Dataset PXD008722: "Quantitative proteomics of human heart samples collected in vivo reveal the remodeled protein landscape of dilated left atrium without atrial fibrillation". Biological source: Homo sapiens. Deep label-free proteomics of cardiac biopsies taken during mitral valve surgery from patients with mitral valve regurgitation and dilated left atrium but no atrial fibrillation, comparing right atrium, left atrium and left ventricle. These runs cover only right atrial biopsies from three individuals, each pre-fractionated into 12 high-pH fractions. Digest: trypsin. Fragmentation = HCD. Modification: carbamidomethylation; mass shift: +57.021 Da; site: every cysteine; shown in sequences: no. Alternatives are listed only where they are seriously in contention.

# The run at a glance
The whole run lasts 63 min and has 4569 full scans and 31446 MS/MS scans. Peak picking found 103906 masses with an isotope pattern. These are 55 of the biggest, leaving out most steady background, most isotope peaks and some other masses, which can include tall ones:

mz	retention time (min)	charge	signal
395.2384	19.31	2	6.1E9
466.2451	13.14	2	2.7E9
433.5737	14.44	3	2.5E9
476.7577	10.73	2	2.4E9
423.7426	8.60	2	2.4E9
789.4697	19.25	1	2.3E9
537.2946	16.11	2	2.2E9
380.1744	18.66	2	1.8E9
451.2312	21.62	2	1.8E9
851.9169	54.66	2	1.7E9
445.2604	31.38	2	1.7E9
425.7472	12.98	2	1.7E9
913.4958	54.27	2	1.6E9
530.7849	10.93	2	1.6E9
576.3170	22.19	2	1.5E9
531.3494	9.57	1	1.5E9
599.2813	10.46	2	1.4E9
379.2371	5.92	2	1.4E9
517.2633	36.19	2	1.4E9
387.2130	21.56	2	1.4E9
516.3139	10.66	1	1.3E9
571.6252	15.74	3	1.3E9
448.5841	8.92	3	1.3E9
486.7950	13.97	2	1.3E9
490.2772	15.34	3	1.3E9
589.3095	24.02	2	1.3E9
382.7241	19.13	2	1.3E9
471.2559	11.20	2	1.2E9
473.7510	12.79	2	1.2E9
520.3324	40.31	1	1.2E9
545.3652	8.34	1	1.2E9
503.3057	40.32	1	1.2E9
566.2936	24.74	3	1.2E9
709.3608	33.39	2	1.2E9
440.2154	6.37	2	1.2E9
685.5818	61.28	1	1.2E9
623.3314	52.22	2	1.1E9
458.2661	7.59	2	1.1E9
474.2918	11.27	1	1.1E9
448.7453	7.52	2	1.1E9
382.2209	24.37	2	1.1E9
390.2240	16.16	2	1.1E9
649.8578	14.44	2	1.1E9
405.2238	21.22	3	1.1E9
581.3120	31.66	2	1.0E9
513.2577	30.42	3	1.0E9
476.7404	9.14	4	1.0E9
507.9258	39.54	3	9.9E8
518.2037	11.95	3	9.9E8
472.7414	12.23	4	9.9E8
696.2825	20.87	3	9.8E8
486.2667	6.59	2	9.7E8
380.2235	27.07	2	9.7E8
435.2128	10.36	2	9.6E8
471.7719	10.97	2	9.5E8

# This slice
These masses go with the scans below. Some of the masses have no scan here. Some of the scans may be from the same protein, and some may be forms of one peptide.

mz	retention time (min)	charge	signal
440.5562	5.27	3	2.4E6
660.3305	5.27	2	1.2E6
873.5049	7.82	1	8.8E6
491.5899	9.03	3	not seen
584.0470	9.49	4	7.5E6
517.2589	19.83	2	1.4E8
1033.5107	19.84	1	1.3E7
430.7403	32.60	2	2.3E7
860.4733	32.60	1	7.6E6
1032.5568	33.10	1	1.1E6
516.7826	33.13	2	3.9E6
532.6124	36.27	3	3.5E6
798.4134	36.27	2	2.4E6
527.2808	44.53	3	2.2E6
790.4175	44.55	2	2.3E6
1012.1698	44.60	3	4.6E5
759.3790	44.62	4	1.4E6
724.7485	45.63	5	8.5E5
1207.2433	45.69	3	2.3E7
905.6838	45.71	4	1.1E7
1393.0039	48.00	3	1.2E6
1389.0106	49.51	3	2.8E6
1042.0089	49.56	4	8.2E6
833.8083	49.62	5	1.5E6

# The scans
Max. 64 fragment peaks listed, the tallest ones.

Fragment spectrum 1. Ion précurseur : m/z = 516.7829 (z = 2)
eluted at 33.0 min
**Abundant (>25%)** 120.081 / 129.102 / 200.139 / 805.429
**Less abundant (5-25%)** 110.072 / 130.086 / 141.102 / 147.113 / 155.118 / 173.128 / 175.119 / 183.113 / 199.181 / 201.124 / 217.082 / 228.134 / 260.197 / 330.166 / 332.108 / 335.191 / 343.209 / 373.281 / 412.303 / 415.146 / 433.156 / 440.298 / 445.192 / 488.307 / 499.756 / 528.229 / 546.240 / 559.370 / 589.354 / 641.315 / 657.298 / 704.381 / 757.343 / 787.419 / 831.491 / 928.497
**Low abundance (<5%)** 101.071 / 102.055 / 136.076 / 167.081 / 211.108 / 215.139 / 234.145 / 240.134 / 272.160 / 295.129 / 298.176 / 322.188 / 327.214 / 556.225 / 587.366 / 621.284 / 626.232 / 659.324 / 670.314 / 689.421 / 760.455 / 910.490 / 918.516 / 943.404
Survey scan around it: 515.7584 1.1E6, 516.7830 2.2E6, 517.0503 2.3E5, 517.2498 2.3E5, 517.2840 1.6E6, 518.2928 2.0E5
Assigned peaks: y1 +K (147.113), y2 +I (260.197), y3 +L (373.281), y4 +D (488.307), y5 +T (589.354), y6 +D (704.381), y7 +T (805.429), y8 +L (918.516), b2 +NL (228.134), y1-H2O (129.102), y1-NH3 (130.086), y7-H2O (787.419), b2-NH3 (211.108), b5-NH3 (528.229), a2 (200.139), int(LT) (215.139), int(TD) (217.082), int(LTD) (330.166), int(DTD) (332.108), int(TDTD) (433.156), int(DTDL) (445.192)
Rank 1: NLTDTDLIK
ID confidence: very high
Protein: LYR motif-containing protein 1 (LYRM1, O43325)
Apparently also in the isolation window: SIAAATSALVK, charge 2, m/z 516.31; its peaks: b2 (201.124), b3 (272.160), y7 (689.421), y8 (760.455), y9 (831.491)

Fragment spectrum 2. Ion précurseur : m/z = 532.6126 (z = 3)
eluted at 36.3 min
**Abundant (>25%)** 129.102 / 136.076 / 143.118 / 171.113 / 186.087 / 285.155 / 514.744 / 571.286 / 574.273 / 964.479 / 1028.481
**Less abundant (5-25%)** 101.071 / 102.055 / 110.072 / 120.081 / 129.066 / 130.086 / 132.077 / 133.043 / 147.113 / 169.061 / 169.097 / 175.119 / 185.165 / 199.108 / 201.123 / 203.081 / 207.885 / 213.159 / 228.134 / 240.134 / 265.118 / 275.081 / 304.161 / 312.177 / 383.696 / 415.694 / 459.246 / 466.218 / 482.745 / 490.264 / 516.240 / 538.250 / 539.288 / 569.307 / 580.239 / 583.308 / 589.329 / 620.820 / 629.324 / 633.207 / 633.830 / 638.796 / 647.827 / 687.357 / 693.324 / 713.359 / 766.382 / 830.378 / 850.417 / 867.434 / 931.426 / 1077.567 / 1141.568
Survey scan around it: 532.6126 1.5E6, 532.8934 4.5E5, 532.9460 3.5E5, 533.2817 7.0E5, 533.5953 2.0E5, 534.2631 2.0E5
Assigned peaks: y1 +R (175.119), y2 +E (304.161), y4 +M(ox)E (580.239), y5 +L (693.324), y6 +H (830.378), y6++ (415.694), y7 +T (931.426), y7++ (466.218), y8 +P (1028.481), y8++ (514.744), y9 +L (1141.568), y9++ (571.286), y10++ +V (620.820), y12++ +GQ (713.359), b2 +GI (171.113), b3 +G (228.134), y4-CH4SO (516.240), y5-CH4SO (629.324), y6-CH4SO (766.382), y6-CH4SO++ (383.696), y7-CH4SO (867.434), y8-CH4SO (964.479), y8-CH4SO++ (482.745), y9-CH4SO (1077.567), y9-CH4SO++ (539.288), a2 (143.118), int(VL-CO) (185.165), int(GQ) (186.087), int(PT) (199.108), int(VL) (213.159), int(GQV) (285.155), imm. Q (101.071), imm. E (102.055), imm. H (110.072)
Rank 1: GIGQVLPTHLM(ox)EER
ID confidence: very high
Protein: Focal adhesion kinase 1 (PTK2, Q05397)

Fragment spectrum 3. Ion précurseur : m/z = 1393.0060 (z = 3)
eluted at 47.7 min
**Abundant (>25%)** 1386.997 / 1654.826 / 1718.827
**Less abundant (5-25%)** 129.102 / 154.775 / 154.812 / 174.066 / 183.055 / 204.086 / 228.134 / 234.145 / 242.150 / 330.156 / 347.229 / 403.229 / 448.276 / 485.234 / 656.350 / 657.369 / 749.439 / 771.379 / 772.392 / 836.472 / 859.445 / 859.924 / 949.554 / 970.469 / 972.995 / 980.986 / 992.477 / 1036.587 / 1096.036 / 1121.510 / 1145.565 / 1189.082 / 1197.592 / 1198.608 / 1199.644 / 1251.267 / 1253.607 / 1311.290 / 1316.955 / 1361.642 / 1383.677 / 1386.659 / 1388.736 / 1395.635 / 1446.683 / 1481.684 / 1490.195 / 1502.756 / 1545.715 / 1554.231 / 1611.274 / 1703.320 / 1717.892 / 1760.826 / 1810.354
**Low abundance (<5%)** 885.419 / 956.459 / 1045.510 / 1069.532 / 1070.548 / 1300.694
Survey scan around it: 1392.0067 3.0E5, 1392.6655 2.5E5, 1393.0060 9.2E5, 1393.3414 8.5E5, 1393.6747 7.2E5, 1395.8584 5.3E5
Assigned peaks: y2 +SK (234.145), y3 +L (347.229), y4 +T (448.276), y7 +STL (749.439), y8 +S (836.472), y9 +L (949.554), y10 +S (1036.587), y11 +Y (1199.644), y12 +T (1300.694), y14 +DS (1502.756), y16 +SK (1717.892), y16++ (859.445), y18++ +QD (980.986), y19++ +E (1045.510), y20++ +T (1096.036), y21++ +V (1145.565), y22++ +S (1189.082), y23++ +E (1253.607), y27++ (1446.683), y28++ +S (1490.195), y29++ +Q (1554.231), y32++ +NAL (1703.320), y33++ +D (1760.826), y34++ +V (1810.354), b2 +VQ (228.134), b5 +W(ox)KV (657.369), b6 +D (772.392), b10 (1198.608), b25++ (1395.635), y1-H2O (129.102), y28-NH3++ (1481.684), y29-NH3++ (1545.715), p-H2O+++ (1386.997), int(LQ) (242.150)
Rank 1: VQW(ox)KVDNALQSGNSQESVTEQDSKDSTYSLSSTLTLSK
ID confidence: low
Protein: Immunoglobulin kappa light chain (P0DOX7) (or a close relative), if the peptide is right

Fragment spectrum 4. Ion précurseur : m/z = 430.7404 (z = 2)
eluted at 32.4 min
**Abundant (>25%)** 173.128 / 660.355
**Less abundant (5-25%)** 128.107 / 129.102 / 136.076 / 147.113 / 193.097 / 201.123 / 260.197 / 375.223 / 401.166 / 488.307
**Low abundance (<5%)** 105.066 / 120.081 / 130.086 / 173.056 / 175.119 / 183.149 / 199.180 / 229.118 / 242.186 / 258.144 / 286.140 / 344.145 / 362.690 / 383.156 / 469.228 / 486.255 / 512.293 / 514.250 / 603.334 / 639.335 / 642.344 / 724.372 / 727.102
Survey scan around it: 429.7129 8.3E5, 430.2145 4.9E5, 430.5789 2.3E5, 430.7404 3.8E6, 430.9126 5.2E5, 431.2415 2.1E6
Assigned peaks: y1 +K (147.113), y2 +L (260.197), y3 +D (375.223), y4 +L (488.307), y5 +D (603.334), y6 +G (660.355), b2 +SI (201.123), b3 +G (258.144), b5 +DL (486.255), y1-H2O (129.102), y1-NH3 (130.086), y2-H2O (242.186), y6-H2O (642.344), a2 (173.128), int(GD) (173.056), int(DL) (229.118), int(IGD) (286.140), int(DLD) (344.145), int(GDLD) (401.166)
Rank 1: SIGDLDLK
ID confidence: very high
Protein: Protein phosphatase Mn(2+)-dependent 1K (PPM1K, Q8N3J5)

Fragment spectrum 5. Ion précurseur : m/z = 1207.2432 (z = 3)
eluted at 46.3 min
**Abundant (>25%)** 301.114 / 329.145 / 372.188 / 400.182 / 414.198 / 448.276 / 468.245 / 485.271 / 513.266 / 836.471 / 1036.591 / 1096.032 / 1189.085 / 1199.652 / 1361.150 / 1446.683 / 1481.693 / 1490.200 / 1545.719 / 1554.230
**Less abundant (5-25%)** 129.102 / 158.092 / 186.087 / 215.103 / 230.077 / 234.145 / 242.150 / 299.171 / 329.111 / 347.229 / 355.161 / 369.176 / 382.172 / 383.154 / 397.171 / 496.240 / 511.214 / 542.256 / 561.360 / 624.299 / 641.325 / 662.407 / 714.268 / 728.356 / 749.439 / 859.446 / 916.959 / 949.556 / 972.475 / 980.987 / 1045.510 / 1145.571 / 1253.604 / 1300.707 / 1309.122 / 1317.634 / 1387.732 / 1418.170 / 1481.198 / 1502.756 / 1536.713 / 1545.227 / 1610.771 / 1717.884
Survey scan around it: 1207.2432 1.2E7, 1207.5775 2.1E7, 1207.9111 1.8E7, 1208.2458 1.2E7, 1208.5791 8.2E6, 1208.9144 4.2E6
Assigned peaks: y2 +SK (234.145), y3 +L (347.229), y4 +T (448.276), y5 +L (561.360), y6 +T (662.407), y7 +S (749.439), y8 +S (836.471), y9 +L (949.556), y10 +S (1036.591), y11 +Y (1199.652), y12 +T (1300.707), y13 +S (1387.732), y14 +D (1502.756), y16 +SK (1717.884), y16++ (859.446), y17++ +D (916.959), y18++ +Q (980.987), y19++ +E (1045.510), y20++ +T (1096.032), y21++ +V (1145.571), y22++ +S (1189.085), y23++ +E (1253.604), y24++ +Q (1317.634), y25++ +S (1361.150), y26++ +N (1418.170), y27++ +G (1446.683), y28++ +S (1490.200), y29++ +Q (1554.230), y30++ +L (1610.771), b2 +VD (215.103), b3 +N (329.145), b4 +A (400.182), b5 +L (513.266), b6 +Q (641.325), b7 +S (728.356), y1-H2O (129.102), y18-NH3++ (972.475), y24-NH3++ (1309.122), y28-H2O++ (1481.198), y28-NH3++ (1481.693), y29-H2O++ (1545.227), y29-NH3++ (1545.719), b4-H2O (382.172), b4-NH3 (383.154), b5-NH3 (496.240), b6-NH3 (624.299), a4 (372.188), a5 (485.271), int(NA-CO) (158.092), int(NA) (186.087), int(DN) (230.077), int(LQ) (242.150), int(NAL) (299.171), int(DNA) (301.114), int(DNAL) (414.198)
Rank 1: VDNALQSGNSQESVTEQDSKDSTYSLSSTLTLSK
ID confidence: very high
Protein: Immunoglobulin kappa light chain (P0DOX7) (or a close relative)

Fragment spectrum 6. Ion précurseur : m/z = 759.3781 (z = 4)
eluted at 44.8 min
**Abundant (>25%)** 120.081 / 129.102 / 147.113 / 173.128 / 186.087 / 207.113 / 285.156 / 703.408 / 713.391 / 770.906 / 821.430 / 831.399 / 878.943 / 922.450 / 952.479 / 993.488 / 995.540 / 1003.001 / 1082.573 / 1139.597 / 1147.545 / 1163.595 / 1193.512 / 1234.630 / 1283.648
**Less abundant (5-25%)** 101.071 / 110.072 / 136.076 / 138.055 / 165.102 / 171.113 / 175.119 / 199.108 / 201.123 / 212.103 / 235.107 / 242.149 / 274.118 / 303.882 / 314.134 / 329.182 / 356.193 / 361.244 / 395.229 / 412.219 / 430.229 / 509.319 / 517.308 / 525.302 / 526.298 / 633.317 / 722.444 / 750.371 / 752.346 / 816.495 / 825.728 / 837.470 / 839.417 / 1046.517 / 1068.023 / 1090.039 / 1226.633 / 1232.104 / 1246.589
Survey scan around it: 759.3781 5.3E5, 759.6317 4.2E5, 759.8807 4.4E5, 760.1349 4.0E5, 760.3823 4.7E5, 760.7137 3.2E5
Assigned peaks: y1 +R (175.119), y9++ (509.319), y12++ +TFC (713.391), y13++ +D (770.906), y14++ +T (821.430), y15++ +D (878.943), y16++ +F (952.479), y17++ +T (1003.001), y18++ +S (1046.517), y19++ +S (1090.039), y20++ +D (1147.545), y22++ +PT (1246.589), y22+++ (831.399), b2 +SL (201.123), b3 +Q (329.182), b4 +T (430.229), b4-H2O (412.219), b5-H2O (525.302), b8-NH3 (839.417), a2 (173.128), int(PTD) (314.134), imm. Q (101.071), imm. F (120.081)
Rank 1: SLQTLPTDSSTFDTDTFCPPRPKPVAR
ID confidence: very high
Protein: Mitochondrial dynamics protein MIEF1 (MIEF1, Q9NQG6)

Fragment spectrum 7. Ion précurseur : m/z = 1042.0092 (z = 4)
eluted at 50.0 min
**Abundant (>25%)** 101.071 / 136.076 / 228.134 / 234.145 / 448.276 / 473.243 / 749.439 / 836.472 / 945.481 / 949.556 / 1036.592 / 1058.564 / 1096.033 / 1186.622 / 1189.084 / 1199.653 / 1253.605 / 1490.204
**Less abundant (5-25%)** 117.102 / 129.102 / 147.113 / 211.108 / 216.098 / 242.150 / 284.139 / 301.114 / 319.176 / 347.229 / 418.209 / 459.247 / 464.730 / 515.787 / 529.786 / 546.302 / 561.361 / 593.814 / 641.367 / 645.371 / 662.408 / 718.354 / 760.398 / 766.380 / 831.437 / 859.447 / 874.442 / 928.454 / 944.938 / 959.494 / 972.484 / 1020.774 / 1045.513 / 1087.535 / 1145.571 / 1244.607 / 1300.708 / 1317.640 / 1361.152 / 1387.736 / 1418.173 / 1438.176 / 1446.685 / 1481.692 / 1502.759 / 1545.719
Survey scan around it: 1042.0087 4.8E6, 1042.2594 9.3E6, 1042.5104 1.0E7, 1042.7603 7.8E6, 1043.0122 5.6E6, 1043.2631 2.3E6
Relative to scan 5, the neutral mass is about 545.30 Da heavier. The peaks in common include scan 5's y21++, y22++, y23++, y24++, y25++, y26++, y27++ and y28++. Moved by the same mass: that scan's b2 to 760.398 (b6 here), b3 to 874.442 (b7 here), b4 to 945.481 (b8 here), b5 to 1058.564 (b9 here), b6 to 1186.622 (b10 here).
Assigned peaks: y1 +K (147.113), y2 +S (234.145), y3 +L (347.229), y4 +T (448.276), y5 +L (561.361), y6 +T (662.408), y7 +S (749.439), y8 +S (836.472), y9 +L (949.556), y10 +S (1036.592), y11 +Y (1199.653), y12 +T (1300.708), y13 +S (1387.736), y14 +D (1502.759), y16++ +SK (859.447), y19++ +EQD (1045.513), y20++ +T (1096.033), y21++ +V (1145.571), y22++ +S (1189.084), y23++ +E (1253.605), y24++ +Q (1317.640), y25++ +S (1361.152), y26++ +N (1418.173), y27++ +G (1446.685), y28++ +S (1490.204), b2 +VQ (228.134), b3 +W(kyn) (418.209), b4 +K (546.302), b5 +V (645.371), b6 +D (760.398), b7 +N (874.442), b8 +A (945.481), b8++ (473.243), b9 +L (1058.564), b9++ (529.786), b10 +Q (1186.622), b10++ (593.814), b14++ (766.380), y1-H2O (129.102), y18-NH3++ (972.484), y23-H2O++ (1244.607), y27-NH3++ (1438.176), y28-NH3++ (1481.692), y29-NH3++ (1545.719), b2-NH3 (211.108), b8-NH3 (928.454), b8-NH3++ (464.730), int(QS) (216.098), int(LQ) (242.150), int(DNA) (301.114), int(W(kyn)K) (319.176), imm. Q (101.071), imm. Y (136.076)
Rank 1: VQW(kyn)KVDNALQSGNSQESVTEQDSKDSTYSLSSTLTLSK
ID confidence: high
Protein: Immunoglobulin kappa light chain (P0DOX7) (or a close relative)

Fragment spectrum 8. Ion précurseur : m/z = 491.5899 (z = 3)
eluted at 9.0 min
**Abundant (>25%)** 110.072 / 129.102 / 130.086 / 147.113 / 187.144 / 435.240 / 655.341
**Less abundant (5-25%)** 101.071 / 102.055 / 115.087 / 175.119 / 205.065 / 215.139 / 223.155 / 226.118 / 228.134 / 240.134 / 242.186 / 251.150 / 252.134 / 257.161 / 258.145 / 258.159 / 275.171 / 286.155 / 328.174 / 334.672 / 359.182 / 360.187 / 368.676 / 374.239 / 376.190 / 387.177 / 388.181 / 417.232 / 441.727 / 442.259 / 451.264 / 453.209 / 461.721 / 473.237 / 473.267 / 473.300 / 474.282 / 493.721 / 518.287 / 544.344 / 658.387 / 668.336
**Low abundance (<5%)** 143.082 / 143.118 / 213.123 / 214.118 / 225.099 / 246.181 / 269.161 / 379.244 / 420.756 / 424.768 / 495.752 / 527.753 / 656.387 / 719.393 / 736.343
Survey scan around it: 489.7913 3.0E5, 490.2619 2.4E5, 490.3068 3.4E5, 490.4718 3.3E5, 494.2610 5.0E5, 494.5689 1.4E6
Assigned peaks: y1 +K (147.113), y2 +Q (275.171), y3 +V (374.239), y5 +GL (544.344), y6 +N (658.387), b2 +KL (242.186), b3 +H (379.244), b6 +SSD (668.336), b6++ (334.672), b9++ +M(ox)NG (493.721), y1-H2O (129.102), y1-NH3 (130.086), y2-H2O (257.161), y2-NH3 (258.145), imm. Q (101.071), imm. H (110.072)
Rank 1: KLHSSDM(ox)NGLVQK
ID confidence: very high
Protein: Laminin subunit alpha-4 (LAMA4, Q16363)

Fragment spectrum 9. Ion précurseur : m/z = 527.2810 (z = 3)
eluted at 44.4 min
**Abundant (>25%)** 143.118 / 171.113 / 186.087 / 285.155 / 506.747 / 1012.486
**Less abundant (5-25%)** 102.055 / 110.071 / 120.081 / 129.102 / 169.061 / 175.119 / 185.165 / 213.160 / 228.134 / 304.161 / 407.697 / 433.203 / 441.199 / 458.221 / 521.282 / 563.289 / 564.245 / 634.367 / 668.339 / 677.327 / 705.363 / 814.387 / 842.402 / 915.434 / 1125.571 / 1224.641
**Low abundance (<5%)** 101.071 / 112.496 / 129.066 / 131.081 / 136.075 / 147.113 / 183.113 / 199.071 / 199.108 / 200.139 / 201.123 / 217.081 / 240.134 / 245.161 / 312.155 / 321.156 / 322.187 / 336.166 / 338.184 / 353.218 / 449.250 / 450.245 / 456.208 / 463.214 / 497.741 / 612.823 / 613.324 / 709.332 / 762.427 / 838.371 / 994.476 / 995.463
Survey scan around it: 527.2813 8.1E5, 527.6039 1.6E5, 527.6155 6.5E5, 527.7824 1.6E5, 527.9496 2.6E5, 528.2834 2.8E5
Compared with scan 2, the neutral mass is about 15.99 Da lighter. Shared peaks include scan 2's b2, b3, y1 and y2. Shifted by that mass, divided by the ion's charge: that scan's y4 to 564.245, y5 to 677.327, y6 to 814.387, y6++ to 407.697, y7 to 915.434.
Assigned peaks: y1 +R (175.119), y2 +E (304.161), y3 +E (433.203), y4 +M (564.245), y5 +L (677.327), y6 +H (814.387), y6++ (407.697), y7 +T (915.434), y7++ (458.221), y8 +P (1012.486), y8++ (506.747), y9 +L (1125.571), y9++ (563.289), y10 +V (1224.641), y10++ (612.823), y12++ +GQ (705.363), b2 +GI (171.113), b3 +G (228.134), y8-H2O (994.476), y8-NH3 (995.463), y8-H2O++ (497.741), y11-NH3++ (668.339), b4-H2O (338.184), a2 (143.118), a3 (200.139), int(VL-CO) (185.165), int(GQ) (186.087), int(PT) (199.108), int(VL) (213.160), int(GQV) (285.155), int(PTH) (336.166), int(LPTH) (449.250), int(PTHLME) (709.332), imm. Q (101.071), imm. E (102.055), imm. H (110.071), y10++ isotope (613.324)
Rank 1: GIGQVLPTHLMEER
ID confidence: very high
Protein: Focal adhesion kinase 1 (PTK2, Q05397)

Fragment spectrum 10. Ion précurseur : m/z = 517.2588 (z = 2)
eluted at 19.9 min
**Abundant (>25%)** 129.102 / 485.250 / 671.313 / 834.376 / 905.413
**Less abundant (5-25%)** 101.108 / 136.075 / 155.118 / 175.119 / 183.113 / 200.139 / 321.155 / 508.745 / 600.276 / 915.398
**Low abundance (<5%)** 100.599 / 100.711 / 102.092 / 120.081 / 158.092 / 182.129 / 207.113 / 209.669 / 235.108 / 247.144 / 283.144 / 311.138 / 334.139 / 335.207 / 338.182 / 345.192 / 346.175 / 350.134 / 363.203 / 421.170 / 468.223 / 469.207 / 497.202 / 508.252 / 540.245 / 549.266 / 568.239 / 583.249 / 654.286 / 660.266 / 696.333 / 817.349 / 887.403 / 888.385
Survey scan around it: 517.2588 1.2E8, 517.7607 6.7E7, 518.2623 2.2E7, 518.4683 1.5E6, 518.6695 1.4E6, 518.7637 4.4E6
Assigned peaks: y1 +R (175.119), y2 +Y (338.182), y3 +F (485.250), y4 +D (600.276), y5 +A (671.313), y6 +Y (834.376), y7 +A (905.413), b2 +KA (200.139), b3 +Y (363.203), b5 +AD (549.266), b6 +F (696.333), y1-NH3 (158.092), y2-NH3 (321.155), y3-NH3 (468.223), y4-NH3 (583.249), y5-NH3 (654.286), y6-NH3 (817.349), y7-H2O (887.403), y7-NH3 (888.385), b2-H2O (182.129), b2-NH3 (183.113), b3-H2O (345.192), b3-NH3 (346.175), a1 (101.108), a3 (335.207), p-H2O++ (508.252), p-NH3++ (508.745), int(AY-CO) (207.113), int(AY) (235.108), int(FY-CO) (283.144), int(FY) (311.138), int(ADF) (334.139), int(YAD) (350.134), int(AYAD) (421.170), int(YADF) (497.202), imm. F (120.081), imm. Y (136.075)
Rank 1: KAYADFYR
ID confidence: very high
Protein: Cytochrome c oxidase subunit 6C (COX6C, P09669)

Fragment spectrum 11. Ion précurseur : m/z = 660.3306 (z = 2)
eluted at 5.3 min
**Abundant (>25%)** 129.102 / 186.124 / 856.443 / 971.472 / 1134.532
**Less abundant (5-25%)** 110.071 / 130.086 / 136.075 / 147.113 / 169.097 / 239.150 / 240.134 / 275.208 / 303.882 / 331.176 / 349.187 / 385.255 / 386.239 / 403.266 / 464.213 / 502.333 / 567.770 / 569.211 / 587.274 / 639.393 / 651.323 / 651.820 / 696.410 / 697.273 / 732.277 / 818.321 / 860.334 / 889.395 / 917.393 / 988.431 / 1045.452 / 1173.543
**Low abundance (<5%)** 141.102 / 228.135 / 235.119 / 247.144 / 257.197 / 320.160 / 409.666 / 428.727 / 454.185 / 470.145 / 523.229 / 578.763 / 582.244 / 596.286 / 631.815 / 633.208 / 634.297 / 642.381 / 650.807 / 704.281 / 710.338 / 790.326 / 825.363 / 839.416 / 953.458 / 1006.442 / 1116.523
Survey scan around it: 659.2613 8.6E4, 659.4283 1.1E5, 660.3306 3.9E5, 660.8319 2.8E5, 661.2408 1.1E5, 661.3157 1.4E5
Assigned peaks: y1 +K (147.113), y2 +K (275.208), y3 +Q (403.266), y4 +V (502.333), y5 +H (639.393), y6 +G (696.410), y7 +C (856.443), y7++ (428.727), y8 +D (971.472), y9 +Y (1134.532), y9++ (567.770), y10++ +K (631.815), b2 +GK (186.124), b3 +Y (349.187), b4 +D (464.213), b7 +CGH (818.321), b7++ (409.666), b8 +V (917.393), b9 +Q (1045.452), b9++ (523.229), b10 +K (1173.543), b10++ (587.274), y1-H2O (129.102), y1-NH3 (130.086), y2-H2O (257.197), y3-H2O (385.255), y3-NH3 (386.239), y7-NH3 (839.416), y8-H2O (953.458), y9-H2O (1116.523), b2-NH3 (169.097), b3-H2O (331.176), b10-NH3++ (578.763), a7 (790.326), a8 (889.395), p-H2O++ (651.323), p-NH3++ (651.820), int(VQ) (228.135), int(CGHV) (454.185), int(DCGH) (470.145), imm. H (110.071), imm. Y (136.075)
Rank 1: GKYDCGHVQKK
ID confidence: very high
Protein: Small ribosomal subunit protein uS12m (MRPS12, O15235)

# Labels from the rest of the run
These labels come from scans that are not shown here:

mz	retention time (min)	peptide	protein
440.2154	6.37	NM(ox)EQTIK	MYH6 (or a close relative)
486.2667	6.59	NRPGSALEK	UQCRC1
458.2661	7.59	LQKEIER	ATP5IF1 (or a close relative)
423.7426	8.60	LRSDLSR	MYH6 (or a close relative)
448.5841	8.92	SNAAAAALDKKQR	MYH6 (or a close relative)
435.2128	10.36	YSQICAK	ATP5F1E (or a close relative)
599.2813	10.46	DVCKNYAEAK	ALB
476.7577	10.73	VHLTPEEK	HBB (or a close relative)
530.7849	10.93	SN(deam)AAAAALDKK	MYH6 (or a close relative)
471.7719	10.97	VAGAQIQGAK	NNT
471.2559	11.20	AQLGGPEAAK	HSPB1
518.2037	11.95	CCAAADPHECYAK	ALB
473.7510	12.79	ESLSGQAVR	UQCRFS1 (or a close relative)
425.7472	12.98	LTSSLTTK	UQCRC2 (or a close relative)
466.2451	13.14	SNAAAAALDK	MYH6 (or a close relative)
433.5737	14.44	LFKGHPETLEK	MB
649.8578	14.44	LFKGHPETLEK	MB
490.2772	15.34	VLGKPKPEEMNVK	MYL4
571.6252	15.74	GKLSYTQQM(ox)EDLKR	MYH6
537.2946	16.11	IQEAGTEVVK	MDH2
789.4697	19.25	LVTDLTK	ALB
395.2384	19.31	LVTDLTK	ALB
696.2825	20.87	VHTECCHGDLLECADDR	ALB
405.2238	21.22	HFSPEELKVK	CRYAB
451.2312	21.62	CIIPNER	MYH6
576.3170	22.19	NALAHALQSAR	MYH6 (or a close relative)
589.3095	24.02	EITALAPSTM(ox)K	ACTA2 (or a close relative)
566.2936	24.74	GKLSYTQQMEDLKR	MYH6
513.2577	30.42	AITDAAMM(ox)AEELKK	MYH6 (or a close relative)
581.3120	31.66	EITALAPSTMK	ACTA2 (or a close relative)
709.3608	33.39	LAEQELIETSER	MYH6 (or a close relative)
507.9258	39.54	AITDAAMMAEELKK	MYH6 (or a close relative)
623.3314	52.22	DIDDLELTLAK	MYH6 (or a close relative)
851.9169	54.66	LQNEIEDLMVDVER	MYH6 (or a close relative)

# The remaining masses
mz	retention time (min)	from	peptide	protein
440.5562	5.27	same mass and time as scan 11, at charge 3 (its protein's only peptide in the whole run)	GKYDCGHVQKK	MRPS12 (rests on one peptide)
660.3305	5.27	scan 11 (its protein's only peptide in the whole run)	GKYDCGHVQKK	MRPS12 (rests on one peptide)
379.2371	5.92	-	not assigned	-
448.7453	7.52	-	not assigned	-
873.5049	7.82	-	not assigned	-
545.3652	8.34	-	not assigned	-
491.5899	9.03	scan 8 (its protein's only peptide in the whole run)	KLHSSDM(ox)NGLVQK	LAMA4 (rests on one peptide)
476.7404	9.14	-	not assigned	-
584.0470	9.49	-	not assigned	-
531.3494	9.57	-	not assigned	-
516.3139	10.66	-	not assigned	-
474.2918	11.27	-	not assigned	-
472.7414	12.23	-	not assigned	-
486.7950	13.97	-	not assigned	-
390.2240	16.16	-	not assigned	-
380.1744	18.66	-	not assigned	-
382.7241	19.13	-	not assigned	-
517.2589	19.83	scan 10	KAYADFYR	COX6C
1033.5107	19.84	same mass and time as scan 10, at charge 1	KAYADFYR	COX6C
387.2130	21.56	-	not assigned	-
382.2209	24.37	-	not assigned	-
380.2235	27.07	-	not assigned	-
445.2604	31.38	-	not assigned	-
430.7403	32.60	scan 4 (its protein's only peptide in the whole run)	SIGDLDLK	PPM1K (rests on one peptide)
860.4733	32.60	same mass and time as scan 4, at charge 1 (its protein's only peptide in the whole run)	SIGDLDLK	PPM1K (rests on one peptide)
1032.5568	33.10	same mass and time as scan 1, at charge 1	NLTDTDLIK	LYRM1
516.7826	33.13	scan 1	NLTDTDLIK	LYRM1
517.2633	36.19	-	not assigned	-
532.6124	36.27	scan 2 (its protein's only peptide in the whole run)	GIGQVLPTHLM(ox)EER	PTK2 (rests on one peptide)
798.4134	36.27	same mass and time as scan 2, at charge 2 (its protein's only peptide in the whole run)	GIGQVLPTHLM(ox)EER	PTK2 (rests on one peptide)
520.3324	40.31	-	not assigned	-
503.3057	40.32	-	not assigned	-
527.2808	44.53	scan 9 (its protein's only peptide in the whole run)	GIGQVLPTHLMEER	PTK2 (rests on one peptide)
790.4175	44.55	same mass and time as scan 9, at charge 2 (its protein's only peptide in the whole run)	GIGQVLPTHLMEER	PTK2 (rests on one peptide)
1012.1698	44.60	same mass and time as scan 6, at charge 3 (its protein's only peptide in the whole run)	SLQTLPTDSSTFDTDTFCPPRPKPVAR	MIEF1 (rests on one peptide)
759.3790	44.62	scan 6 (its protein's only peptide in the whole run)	SLQTLPTDSSTFDTDTFCPPRPKPVAR	MIEF1 (rests on one peptide)
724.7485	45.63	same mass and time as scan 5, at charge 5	VDNALQSGNSQESVTEQDSKDSTYSLSSTLTLSK	Immunoglobulin kappa light chain (P0DOX7) (or a close relative)
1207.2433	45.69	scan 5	VDNALQSGNSQESVTEQDSKDSTYSLSSTLTLSK	Immunoglobulin kappa light chain (P0DOX7) (or a close relative)
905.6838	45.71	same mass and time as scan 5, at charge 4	VDNALQSGNSQESVTEQDSKDSTYSLSSTLTLSK	Immunoglobulin kappa light chain (P0DOX7) (or a close relative)
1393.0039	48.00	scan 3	VQW(ox)KVDNALQSGNSQESVTEQDSKDSTYSLSSTLTLSK (only a guess)	Immunoglobulin kappa light chain (P0DOX7) (or a close relative), if the peptide is right
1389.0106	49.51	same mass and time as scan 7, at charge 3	VQW(kyn)KVDNALQSGNSQESVTEQDSKDSTYSLSSTLTLSK	Immunoglobulin kappa light chain (P0DOX7) (or a close relative)
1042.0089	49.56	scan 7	VQW(kyn)KVDNALQSGNSQESVTEQDSKDSTYSLSSTLTLSK	Immunoglobulin kappa light chain (P0DOX7) (or a close relative)
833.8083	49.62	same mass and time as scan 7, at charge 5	VQW(kyn)KVDNALQSGNSQESVTEQDSKDSTYSLSSTLTLSK	Immunoglobulin kappa light chain (P0DOX7) (or a close relative)
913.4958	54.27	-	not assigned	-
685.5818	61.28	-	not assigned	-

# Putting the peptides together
- Scans 5 and 7: 2 peptides of Immunoglobulin kappa light chain (P0DOX7). These scans cover residues 146-183 of its 214 residues. Each could also come from a close relative. Scan 3 may belong here too.